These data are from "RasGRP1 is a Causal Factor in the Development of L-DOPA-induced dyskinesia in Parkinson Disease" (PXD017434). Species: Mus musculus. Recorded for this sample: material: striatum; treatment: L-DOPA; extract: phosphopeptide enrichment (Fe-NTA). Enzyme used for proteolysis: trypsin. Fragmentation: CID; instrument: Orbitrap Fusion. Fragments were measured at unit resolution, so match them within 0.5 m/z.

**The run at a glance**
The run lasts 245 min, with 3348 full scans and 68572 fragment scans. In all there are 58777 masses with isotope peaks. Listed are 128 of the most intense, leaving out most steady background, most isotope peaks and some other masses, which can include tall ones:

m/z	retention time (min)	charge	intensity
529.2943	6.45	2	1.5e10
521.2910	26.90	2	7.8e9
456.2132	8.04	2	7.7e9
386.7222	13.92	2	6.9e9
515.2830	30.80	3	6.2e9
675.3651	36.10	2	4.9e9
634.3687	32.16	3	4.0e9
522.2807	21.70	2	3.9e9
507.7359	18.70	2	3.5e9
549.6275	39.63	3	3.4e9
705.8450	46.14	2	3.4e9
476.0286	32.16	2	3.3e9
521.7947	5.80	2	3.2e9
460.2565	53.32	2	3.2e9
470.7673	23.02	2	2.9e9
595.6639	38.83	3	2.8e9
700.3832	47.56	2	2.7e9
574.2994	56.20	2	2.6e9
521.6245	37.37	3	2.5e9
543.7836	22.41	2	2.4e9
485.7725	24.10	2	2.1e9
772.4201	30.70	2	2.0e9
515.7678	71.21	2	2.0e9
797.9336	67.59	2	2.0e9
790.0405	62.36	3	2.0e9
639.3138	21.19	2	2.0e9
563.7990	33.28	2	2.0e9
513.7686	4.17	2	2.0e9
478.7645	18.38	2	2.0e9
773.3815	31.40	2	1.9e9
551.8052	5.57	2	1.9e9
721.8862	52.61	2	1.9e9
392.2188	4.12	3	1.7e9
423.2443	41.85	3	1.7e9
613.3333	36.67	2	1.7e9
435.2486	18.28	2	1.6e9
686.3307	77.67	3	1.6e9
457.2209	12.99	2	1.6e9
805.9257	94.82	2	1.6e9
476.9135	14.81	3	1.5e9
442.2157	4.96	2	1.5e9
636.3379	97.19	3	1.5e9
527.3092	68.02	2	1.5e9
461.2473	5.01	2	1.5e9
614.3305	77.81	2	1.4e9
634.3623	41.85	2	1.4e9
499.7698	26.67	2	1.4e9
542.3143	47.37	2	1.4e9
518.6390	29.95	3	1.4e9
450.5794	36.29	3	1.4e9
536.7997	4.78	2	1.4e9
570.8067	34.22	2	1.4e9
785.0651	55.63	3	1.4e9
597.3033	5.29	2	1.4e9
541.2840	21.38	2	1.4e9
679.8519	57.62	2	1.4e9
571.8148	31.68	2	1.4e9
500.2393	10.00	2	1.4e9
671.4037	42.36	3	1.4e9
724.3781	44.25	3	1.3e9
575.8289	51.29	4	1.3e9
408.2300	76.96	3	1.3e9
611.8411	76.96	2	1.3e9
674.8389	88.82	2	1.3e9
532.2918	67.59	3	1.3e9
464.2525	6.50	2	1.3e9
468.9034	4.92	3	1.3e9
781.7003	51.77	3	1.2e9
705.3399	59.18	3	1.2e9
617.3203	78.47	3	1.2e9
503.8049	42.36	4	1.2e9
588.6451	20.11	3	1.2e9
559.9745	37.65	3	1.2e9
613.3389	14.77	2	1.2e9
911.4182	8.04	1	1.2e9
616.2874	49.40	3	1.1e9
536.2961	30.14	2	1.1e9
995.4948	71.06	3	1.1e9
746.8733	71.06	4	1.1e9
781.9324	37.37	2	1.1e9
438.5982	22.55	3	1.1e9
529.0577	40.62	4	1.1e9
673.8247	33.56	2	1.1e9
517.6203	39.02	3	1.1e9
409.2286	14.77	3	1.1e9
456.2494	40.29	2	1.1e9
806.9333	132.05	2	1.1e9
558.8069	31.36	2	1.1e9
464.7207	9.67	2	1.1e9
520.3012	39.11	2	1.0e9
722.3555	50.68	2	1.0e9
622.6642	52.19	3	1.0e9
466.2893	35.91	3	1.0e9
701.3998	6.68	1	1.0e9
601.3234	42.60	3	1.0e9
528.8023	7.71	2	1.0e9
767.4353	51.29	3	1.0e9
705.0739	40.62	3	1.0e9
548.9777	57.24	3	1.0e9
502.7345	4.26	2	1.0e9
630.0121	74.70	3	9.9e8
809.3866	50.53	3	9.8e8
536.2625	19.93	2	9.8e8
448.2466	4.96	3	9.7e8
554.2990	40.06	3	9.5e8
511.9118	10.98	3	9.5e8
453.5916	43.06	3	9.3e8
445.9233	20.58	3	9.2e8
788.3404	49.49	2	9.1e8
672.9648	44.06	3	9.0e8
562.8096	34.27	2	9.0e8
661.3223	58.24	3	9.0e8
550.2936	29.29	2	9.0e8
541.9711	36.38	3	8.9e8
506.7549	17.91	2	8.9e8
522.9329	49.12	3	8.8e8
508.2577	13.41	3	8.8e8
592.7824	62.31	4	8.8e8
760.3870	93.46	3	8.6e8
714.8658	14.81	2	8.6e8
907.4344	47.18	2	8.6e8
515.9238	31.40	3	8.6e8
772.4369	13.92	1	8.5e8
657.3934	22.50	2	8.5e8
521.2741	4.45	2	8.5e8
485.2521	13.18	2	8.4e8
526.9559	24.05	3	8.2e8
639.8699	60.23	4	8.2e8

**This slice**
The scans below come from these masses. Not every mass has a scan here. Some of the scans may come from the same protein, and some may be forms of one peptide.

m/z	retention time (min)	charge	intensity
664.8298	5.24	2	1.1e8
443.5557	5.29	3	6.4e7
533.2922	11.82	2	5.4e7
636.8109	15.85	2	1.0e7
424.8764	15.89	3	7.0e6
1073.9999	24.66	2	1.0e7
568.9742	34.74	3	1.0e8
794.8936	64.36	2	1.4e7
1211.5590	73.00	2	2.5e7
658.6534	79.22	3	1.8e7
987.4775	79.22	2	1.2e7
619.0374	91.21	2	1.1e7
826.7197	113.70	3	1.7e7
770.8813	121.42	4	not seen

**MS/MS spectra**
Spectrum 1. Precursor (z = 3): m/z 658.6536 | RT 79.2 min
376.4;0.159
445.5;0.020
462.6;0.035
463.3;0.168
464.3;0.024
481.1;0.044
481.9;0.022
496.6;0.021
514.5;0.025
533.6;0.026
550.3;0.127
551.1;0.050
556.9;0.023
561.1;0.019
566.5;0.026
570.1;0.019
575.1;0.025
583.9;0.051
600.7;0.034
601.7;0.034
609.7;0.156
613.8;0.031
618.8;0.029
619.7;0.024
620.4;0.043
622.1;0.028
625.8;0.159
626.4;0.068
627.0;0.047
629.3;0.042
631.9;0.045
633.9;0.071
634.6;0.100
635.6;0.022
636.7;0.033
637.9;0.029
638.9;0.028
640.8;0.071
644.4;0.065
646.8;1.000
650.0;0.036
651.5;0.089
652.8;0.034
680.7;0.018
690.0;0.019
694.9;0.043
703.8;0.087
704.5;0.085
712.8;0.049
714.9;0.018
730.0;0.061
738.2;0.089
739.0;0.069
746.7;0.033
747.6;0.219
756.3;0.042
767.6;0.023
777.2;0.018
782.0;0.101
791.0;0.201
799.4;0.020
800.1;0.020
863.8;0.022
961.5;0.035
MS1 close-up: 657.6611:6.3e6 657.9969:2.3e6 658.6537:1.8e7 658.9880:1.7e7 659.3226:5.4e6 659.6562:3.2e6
Fragment matches: 376.4 (y1 +K(tmt)), 463.3 (y2 +S), 550.3 (y3 +S), 651.5 (y4 +T), 961.5 (b7), 609.7 (b10-H2O²⁺), 703.8 (b12-H2O²⁺), 747.6 (b13-H2O²⁺), 791.0 (b14-H2O²⁺), 464.3 (y2+i), 551.1 (y3+i)
Best hit: (tmt)-SSSFGS(ph)VSTSSTSSK(tmt), probability 50%; (tmt)-SSSFGSVS(ph)TSSTSSK(tmt), probability 15%; (tmt)-SSS(ph)FGSVSTSSTSSK(tmt), probability 10%; (tmt)-SS(ph)SFGSVSTSSTSSK(tmt), probability 10%
From: Sorting nexin-16 (Snx16, Q8C080)

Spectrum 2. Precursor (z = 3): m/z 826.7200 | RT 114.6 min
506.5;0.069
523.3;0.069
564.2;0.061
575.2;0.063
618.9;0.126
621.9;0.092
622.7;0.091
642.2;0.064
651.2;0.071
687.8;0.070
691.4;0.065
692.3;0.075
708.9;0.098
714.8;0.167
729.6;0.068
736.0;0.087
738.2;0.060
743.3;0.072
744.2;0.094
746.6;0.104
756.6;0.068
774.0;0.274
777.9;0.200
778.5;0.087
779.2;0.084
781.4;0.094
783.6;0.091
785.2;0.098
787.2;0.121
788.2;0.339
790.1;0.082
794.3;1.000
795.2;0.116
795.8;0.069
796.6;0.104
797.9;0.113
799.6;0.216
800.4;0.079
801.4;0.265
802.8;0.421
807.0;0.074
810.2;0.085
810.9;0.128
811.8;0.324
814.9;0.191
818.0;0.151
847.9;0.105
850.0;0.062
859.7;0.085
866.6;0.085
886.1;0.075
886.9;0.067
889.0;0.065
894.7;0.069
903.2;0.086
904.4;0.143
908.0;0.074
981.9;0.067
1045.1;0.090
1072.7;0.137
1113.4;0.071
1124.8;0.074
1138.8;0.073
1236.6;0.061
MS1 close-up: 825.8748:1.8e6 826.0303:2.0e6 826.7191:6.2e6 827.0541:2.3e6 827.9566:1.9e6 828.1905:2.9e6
Fragment matches: 691.4 (y4), 1236.6 (y10), 618.9 (y10²⁺), 621.9 (b8²⁺), 714.8 (b9²⁺ +W), 743.3 (b10²⁺ +G), 787.2 (b11²⁺ +S), 523.3 (b7-H3PO4²⁺), 738.2 (b11-H3PO4²⁺), 777.9 (b11-H2O²⁺), 889.0 (b15-H3PO4²⁺), 810.2 (b13-H3PO4²⁺ or y13-H2O²⁺), 794.3 (precursor-H3PO4³⁺)
Best hit: (tmt)-RSSDS(ph)WDVWGSGSASNNK(tmt), probability 40%; (tmt)-RSS(ph)DSWDVWGSGSASNNK(tmt), probability 30%; (tmt)-RS(ph)SDSWDVWGSGSASNNK(tmt), probability 25%
From: ADP-ribosylation factor GTPase-activating protein 1 (Arfgap1, Q9EPJ9)

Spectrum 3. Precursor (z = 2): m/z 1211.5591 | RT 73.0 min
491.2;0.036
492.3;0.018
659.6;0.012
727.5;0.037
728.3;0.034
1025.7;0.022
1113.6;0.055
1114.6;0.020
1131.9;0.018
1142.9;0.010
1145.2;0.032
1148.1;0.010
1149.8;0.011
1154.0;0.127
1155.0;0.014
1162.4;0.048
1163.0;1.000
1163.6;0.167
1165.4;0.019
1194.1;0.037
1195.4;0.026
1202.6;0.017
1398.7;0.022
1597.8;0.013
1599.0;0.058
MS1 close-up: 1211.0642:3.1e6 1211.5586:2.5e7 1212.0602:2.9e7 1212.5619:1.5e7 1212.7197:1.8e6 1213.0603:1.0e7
Fragment matches: 491.2 (y5), 727.5 (b3-H3PO4), 1113.6 (b7-H3PO4), 1163.0 (precursor-H3PO4²⁺), 1114.6 (b7-H3PO4+i)
Best hit: (tmt)-AK(tmt)S(ph)PSSDSWTC(cam)ADASTGR, probability 45%; (tmt)-AK(tmt)SPSSDS(ph)WTC(cam)ADASTGR, probability 5%
From: ADP-ribosylation factor GTPase-activating protein 1 (Arfgap1, Q9EPJ9), if the peptide is right

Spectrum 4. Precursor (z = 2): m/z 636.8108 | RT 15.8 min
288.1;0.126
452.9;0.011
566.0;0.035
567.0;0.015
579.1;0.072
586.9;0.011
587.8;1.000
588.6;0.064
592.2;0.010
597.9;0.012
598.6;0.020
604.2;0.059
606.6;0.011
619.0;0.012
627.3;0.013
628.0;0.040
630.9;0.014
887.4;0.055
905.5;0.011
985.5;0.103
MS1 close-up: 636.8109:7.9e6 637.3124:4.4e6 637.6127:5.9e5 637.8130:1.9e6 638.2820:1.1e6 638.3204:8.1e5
Fragment matches: 288.1 (y2 +LR), 985.5 (b6), 587.8 (precursor-H3PO4²⁺), 628.0 (precursor-H2O²⁺)
Best hit: (tmt)-RTS(ph)SEDLR, probability 40%; (tmt)-RT(ph)SSEDLR, probability 30%; (tmt)-RTSS(ph)EDLR, probability 20%
From: SLAIN motif-containing protein 2 (Slain2, Q8CI08)

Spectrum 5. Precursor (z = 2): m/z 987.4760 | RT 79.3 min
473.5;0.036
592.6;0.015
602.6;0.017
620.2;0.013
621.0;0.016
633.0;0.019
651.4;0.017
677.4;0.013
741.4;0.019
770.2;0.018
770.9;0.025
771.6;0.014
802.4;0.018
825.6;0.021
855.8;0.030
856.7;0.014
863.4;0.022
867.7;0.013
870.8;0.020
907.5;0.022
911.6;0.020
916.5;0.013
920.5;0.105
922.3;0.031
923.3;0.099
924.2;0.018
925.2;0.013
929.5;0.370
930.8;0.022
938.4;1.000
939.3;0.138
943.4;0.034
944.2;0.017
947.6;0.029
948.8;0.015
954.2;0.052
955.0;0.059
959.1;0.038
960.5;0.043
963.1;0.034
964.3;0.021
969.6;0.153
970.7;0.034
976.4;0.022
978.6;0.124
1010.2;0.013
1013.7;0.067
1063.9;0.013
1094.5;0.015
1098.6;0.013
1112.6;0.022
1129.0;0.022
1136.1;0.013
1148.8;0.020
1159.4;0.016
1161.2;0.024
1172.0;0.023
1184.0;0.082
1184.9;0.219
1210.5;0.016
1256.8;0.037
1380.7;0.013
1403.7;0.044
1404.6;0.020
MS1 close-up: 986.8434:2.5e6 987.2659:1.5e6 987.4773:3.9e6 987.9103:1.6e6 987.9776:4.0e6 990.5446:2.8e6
Fragment matches: 825.6 (y6), 1013.7 (y8 +ST), 1112.6 (y9 +V), 1256.8 (y11 +GS), 1403.7 (y12 +F), 473.5 (b3-H3PO4), 677.4 (b5-H3PO4), 863.4 (b7-H3PO4), 943.4 (b7-H2O), 938.4 (precursor-H3PO4²⁺), 978.6 (precursor-H2O²⁺), 1404.6 (y12+i)
Best hit: (tmt)-S(ph)SSFGSVSTSSTSSK(tmt), probability 45%; (tmt)-SSS(ph)FGSVSTSSTSSK(tmt), probability 30%; (tmt)-SS(ph)SFGSVSTSSTSSK(tmt), probability 20%
From: Sorting nexin-16 (Snx16, Q8C080)

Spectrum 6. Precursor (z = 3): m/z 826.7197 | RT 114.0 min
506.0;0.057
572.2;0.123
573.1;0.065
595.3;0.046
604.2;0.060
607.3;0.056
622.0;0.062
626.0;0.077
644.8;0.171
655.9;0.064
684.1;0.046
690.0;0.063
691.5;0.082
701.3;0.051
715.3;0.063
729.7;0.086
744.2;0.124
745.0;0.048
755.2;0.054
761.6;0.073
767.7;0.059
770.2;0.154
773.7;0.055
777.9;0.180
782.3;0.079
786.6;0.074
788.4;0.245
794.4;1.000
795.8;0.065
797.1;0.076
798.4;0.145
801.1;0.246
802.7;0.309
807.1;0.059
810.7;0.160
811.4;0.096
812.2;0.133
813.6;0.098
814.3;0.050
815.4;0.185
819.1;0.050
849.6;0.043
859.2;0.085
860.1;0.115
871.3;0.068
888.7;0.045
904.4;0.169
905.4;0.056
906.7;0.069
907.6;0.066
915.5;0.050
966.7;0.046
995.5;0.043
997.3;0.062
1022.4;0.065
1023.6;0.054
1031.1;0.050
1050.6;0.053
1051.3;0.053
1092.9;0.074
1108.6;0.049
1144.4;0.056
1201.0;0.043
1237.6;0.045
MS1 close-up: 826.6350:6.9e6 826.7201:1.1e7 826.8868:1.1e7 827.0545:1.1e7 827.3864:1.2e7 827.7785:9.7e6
Fragment matches: 604.2 (y3 +NNK(tmt)), 691.5 (y4 +S), 849.6 (y6 +SA), 1050.6 (y9 +GSG), 819.1 (y13²⁺), 572.2 (b7²⁺), 815.4 (b12²⁺), 859.2 (b13²⁺ +S), 777.9 (b11-H2O²⁺), 794.4 (precursor-H3PO4³⁺)
Best hit: (tmt)-RSSDS(ph)WDVWGSGSASNNK(tmt), probability 35%; (tmt)-RS(ph)SDSWDVWGSGSASNNK(tmt), probability 35%; (tmt)-RSS(ph)DSWDVWGSGSASNNK(tmt), probability 25%
From: ADP-ribosylation factor GTPase-activating protein 1 (Arfgap1, Q9EPJ9)

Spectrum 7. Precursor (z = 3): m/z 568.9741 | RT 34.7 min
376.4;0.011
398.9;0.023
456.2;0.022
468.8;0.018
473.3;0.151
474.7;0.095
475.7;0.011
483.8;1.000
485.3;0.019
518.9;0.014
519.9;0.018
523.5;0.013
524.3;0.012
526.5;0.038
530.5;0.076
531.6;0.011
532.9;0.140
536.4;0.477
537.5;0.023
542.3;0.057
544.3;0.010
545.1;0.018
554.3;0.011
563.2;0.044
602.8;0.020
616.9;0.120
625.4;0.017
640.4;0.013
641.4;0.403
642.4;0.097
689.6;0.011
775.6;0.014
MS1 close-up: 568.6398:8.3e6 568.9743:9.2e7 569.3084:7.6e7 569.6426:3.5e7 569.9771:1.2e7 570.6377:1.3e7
Fragment matches: 473.3 (y2 +PK(tmt)), 641.4 (y4 +PA), 532.9 (b7²⁺), 526.5 (y3-H2O), 483.8 (b7-H3PO4²⁺), 536.4 (precursor-H3PO4³⁺), 563.2 (precursor-H2O³⁺), 642.4 (y4+i)
Best hit: (tmt)-PEPS(ph)RSTPAPK(tmt), probability 45%; (tmt)-PEPSRST(ph)PAPK(tmt), probability 40%; (tmt)-PEPSRS(ph)TPAPK(tmt), probability 10%
From: H2B.U histone 2 (H2bu2, Q9D2U9)

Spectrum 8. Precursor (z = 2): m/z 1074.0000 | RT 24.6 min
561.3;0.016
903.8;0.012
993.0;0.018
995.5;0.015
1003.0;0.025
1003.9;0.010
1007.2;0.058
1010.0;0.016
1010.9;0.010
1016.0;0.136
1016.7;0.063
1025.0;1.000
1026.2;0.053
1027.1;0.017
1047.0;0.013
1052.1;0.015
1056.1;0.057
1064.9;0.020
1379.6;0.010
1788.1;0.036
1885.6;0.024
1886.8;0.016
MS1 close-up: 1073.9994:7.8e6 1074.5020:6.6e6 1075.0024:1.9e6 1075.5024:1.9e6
Fragment matches: 561.3 (y5), 1885.6 (b16), 995.5 (b7-H2O), 1016.7 (b8-H3PO4), 1788.1 (b16-H3PO4), 1025.0 (precursor-H3PO4²⁺), 1064.9 (precursor-H2O²⁺), 1886.8 (b16+i)
Best hit: (tmt)-RQSS(ph)GSTTNVASTPSDSR, probability 25%; (tmt)-RQS(ph)SGSTTNVASTPSDSR, probability 20%
From: a variant or close relative of CLIP-associating protein 1 (Clasp1, Q80TV8), if the peptide is right

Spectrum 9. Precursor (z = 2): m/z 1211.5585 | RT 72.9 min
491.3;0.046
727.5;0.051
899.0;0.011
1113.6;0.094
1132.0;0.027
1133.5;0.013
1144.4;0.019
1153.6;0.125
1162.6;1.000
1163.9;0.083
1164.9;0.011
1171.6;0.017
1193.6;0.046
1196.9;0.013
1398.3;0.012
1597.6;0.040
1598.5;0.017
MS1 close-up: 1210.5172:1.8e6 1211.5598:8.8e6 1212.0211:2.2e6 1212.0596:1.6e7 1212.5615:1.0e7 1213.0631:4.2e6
Fragment matches: 491.3 (y5), 1597.6 (y15), 727.5 (b3-H3PO4), 1113.6 (b7-H3PO4), 1162.6 (precursor-H3PO4²⁺), 1598.5 (y15+i)
Best hit: (tmt)-AK(tmt)S(ph)PSSDSWTC(cam)ADASTGR, probability 55%
From: ADP-ribosylation factor GTPase-activating protein 1 (Arfgap1, Q9EPJ9), if the peptide is right

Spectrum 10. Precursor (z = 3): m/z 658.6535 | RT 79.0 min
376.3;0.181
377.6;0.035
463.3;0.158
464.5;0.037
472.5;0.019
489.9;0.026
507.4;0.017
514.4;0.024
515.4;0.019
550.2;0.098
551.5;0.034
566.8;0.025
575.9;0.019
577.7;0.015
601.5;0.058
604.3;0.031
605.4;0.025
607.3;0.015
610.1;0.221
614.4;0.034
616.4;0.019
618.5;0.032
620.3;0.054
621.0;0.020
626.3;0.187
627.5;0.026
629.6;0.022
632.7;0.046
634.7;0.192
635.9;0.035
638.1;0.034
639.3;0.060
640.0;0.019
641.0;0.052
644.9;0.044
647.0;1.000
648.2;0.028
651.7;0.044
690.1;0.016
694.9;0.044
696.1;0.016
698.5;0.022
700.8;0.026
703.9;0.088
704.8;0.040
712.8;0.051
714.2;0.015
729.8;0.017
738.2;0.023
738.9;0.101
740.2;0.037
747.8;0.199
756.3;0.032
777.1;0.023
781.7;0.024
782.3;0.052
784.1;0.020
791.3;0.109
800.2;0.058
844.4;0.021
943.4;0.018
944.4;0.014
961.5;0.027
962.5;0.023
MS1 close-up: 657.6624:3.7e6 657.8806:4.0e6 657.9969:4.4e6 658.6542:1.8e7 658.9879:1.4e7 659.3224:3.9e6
Fragment matches: 376.3 (y1 +K(tmt)), 463.3 (y2 +S), 550.2 (y3 +S), 961.5 (b7), 703.9 (b12-H2O²⁺), 791.3 (b14-H2O²⁺ or b14-NH3²⁺), 626.3 (precursor-H3PO4³⁺), 464.5 (y2+i)
Best hit: (tmt)-SSSFGS(ph)VSTSSTSSK(tmt), probability 25%; (tmt)-SSSFGSVS(ph)TSSTSSK(tmt), probability 15%; (tmt)-SSS(ph)FGSVSTSSTSSK(tmt), probability 15%; (tmt)-SS(ph)SFGSVSTSSTSSK(tmt), probability 10%
From: Sorting nexin-16 (Snx16, Q8C080), if the peptide is right

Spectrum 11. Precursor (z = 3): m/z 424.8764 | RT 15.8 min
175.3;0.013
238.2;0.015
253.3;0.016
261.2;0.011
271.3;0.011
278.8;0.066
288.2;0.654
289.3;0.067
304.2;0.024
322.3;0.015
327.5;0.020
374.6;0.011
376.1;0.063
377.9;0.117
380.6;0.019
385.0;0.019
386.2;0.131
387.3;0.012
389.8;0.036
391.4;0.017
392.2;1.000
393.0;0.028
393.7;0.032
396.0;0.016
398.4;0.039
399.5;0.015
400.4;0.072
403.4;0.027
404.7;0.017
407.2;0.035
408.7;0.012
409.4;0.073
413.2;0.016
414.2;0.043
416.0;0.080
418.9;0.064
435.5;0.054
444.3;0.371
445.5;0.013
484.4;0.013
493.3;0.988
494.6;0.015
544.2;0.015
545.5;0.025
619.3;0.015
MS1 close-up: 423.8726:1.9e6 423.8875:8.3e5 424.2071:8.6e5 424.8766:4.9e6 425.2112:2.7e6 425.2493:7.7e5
Fragment matches: 288.2 (y2 +LR), 403.4 (y3 +D), 393.7 (y6²⁺ +S(ph)SE), 386.2 (b1 +(tmt)-R), 493.3 (b6²⁺), 278.8 (b3-H3PO4²⁺), 444.3 (y7²⁺ or b6-H3PO4²⁺), 392.2 (precursor-H3PO4³⁺), 387.3 (b1+i)
Best hit: (tmt)-RTS(ph)SEDLR, probability 80%; (tmt)-RT(ph)SSEDLR, probability 15%
From: SLAIN motif-containing protein 2 (Slain2, Q8CI08)

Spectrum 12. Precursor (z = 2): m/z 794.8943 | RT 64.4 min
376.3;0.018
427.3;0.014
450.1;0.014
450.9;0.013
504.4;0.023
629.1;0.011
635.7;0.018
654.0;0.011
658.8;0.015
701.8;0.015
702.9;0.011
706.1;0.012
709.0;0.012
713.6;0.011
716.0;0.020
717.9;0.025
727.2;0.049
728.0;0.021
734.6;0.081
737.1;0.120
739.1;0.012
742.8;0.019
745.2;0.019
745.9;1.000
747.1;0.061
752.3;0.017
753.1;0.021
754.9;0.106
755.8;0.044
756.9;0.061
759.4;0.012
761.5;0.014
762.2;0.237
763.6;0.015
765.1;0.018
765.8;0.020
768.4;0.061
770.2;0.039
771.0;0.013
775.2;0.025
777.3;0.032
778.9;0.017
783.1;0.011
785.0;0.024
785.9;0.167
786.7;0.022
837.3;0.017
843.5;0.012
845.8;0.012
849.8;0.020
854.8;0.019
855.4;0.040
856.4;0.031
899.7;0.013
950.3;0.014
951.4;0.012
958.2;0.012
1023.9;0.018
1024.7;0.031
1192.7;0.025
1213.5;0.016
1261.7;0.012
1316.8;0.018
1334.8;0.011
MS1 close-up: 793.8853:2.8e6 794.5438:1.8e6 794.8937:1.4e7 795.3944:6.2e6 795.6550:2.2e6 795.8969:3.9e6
Fragment matches: 504.4 (y2 +QK(tmt)), 734.6 (y4 +MV), 1192.7 (y8), 855.4 (b5), 427.3 (b2-H3PO4), 745.9 (precursor-H3PO4²⁺), 785.9 (precursor-H2O²⁺)
Best hit: (tmt)-S(ph)QNTDMVQK(tmt), probability 95%; (tmt)-SQNT(ph)DMVQK(tmt), probability 5%
From: Clathrin interactor 1 (Clint1, Q99KN9)

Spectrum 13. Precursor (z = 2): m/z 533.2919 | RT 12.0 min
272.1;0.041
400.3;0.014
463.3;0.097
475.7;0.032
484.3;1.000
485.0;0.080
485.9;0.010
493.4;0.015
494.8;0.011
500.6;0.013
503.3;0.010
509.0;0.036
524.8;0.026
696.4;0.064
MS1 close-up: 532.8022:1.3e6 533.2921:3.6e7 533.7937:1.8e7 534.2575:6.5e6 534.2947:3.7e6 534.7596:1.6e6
Fragment matches: 272.1 (y2 +PR), 696.4 (b5-H3PO4), 484.3 (precursor-H3PO4²⁺)
Best hit: (tmt)-VRT(ph)AGPR, probability 98%
From: E3 ubiquitin-protein ligase RNF217 (Rnf217, D3YYI7)

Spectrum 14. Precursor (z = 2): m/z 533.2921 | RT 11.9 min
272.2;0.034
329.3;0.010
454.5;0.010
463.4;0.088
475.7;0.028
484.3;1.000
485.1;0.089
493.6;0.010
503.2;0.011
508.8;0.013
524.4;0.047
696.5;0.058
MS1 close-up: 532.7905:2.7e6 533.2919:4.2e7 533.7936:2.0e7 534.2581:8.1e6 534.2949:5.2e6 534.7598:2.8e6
Fragment matches: 272.2 (y2 +PR), 696.5 (b5-H3PO4), 484.3 (precursor-H3PO4²⁺), 524.4 (precursor-H2O²⁺)
Best hit: (tmt)-VRT(ph)AGPR, probability 95%
From: E3 ubiquitin-protein ligase RNF217 (Rnf217, D3YYI7)

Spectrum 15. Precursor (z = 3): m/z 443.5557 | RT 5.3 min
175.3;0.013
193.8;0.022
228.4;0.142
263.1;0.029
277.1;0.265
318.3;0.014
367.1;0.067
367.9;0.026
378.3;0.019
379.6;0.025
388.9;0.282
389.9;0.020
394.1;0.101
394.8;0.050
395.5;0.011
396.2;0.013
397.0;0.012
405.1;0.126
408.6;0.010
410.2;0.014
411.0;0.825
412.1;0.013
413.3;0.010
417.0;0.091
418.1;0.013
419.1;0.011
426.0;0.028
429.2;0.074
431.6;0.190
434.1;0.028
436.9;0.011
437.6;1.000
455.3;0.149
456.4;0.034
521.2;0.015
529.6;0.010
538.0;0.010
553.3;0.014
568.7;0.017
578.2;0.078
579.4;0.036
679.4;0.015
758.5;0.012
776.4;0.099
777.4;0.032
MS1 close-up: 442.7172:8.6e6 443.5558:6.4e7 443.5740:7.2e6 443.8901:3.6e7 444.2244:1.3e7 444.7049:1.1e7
Fragment matches: 434.1 (y4), 578.2 (y6 +GS), 776.4 (y8 +PT), 388.9 (y8²⁺), 193.8 (b1²⁺ +(tmt)-R), 405.1 (b5²⁺), 417.0 (y4-NH3), 379.6 (y8-H2O²⁺), 455.3 (b2-H3PO4), 228.4 (b2-H3PO4²⁺), 277.1 (b2²⁺ or b3-H3PO4²⁺), 411.0 (precursor-H3PO4³⁺), 437.6 (precursor-H2O³⁺), 418.1 (y4-NH3+i), 456.4 (b2-H3PO4+i), 777.4 (y8+i)
Best hit: (tmt)-RS(ph)PTGSTASR, probability 98%
From: CLIP-associating protein 1 (Clasp1, Q80TV8)

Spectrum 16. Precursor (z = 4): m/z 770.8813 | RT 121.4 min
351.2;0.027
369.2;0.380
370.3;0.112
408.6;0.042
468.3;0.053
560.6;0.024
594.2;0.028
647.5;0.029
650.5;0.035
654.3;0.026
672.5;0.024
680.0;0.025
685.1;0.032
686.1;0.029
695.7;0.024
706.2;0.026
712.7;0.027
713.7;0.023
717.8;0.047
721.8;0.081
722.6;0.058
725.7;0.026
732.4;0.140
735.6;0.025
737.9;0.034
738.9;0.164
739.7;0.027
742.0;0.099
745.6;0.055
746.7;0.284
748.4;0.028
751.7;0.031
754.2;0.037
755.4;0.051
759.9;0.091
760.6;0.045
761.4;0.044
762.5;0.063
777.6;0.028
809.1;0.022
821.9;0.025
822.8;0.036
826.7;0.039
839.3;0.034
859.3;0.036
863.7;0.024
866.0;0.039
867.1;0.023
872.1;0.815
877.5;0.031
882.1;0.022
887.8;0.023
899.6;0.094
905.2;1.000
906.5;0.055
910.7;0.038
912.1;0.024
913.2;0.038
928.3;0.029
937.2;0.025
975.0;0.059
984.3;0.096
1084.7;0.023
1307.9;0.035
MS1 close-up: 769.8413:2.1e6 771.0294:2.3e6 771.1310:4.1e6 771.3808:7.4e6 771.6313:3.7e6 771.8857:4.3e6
Fragment matches: 369.2 (y3 +PPR), 468.3 (y4 +V), 654.3 (b4), 984.3 (b17²⁺), 351.2 (y3-H2O), 1307.9 (b25-H3PO4²⁺), 746.7 (precursor-H3PO4⁴⁺), 370.3 (y3+i)
Best hit: (tmt)-AVSS(ph)PPTS(ph)PRPGSAATISSSASNIVPPR, probability 10%; (tmt)-AVSSPPTSPRPGSAATISS(ph)SAS(ph)NIVPPR, probability 10%; (tmt)-AVSSPPTSPRPGSAATISSS(ph)AS(ph)NIVPPR, probability 10%; (tmt)-AVSS(ph)PPTSPRPGSAATISSSAS(ph)NIVPPR, probability 5%
From: Signal recognition particle subunit SRP72 (Srp72, F8VQC1), if the peptide is right

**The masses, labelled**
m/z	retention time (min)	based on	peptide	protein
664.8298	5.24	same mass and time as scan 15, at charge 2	(tmt)-RS(ph)PTGSTASR	Clasp1
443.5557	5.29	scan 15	(tmt)-RS(ph)PTGSTASR	Clasp1
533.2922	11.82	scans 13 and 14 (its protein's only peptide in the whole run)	(tmt)-VRT(ph)AGPR	Rnf217 (rests on one peptide)
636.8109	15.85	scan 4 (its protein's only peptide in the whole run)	(tmt)-RTS(ph)SEDLR (site uncertain)	Slain2 (rests on one peptide)
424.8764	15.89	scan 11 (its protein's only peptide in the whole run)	(tmt)-RTS(ph)SEDLR (site uncertain)	Slain2 (rests on one peptide)
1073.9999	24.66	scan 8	(tmt)-RQSS(ph)GSTTNVASTPSDSR (only a guess)	a variant or close relative of Clasp1, if the peptide is right
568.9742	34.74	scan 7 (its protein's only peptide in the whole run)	(tmt)-PEPS(ph)RSTPAPK(tmt) (site uncertain)	H2bu2 (rests on one peptide)
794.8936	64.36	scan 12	(tmt)-S(ph)QNTDMVQK(tmt) (site uncertain)	Clint1
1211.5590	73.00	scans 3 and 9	(tmt)-AK(tmt)S(ph)PSSDSWTC(cam)ADASTGR (uncertain)	Arfgap1, if the peptide is right
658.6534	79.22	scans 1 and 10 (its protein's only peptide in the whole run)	(tmt)-SSSFGS(ph)VSTSSTSSK(tmt) (site uncertain)	Snx16 (rests on one peptide)
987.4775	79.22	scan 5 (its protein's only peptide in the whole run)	(tmt)-S(ph)SSFGSVSTSSTSSK(tmt) (site uncertain)	Snx16 (rests on one peptide)
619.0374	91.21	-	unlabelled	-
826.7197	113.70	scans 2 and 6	(tmt)-RSSDS(ph)WDVWGSGSASNNK(tmt) (site uncertain)	Arfgap1
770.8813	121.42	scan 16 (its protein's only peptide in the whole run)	(tmt)-AVSS(ph)PPTS(ph)PRPGSAATISSSASNIVPPR (only a guess)	Srp72, if the peptide is right (rests on one peptide)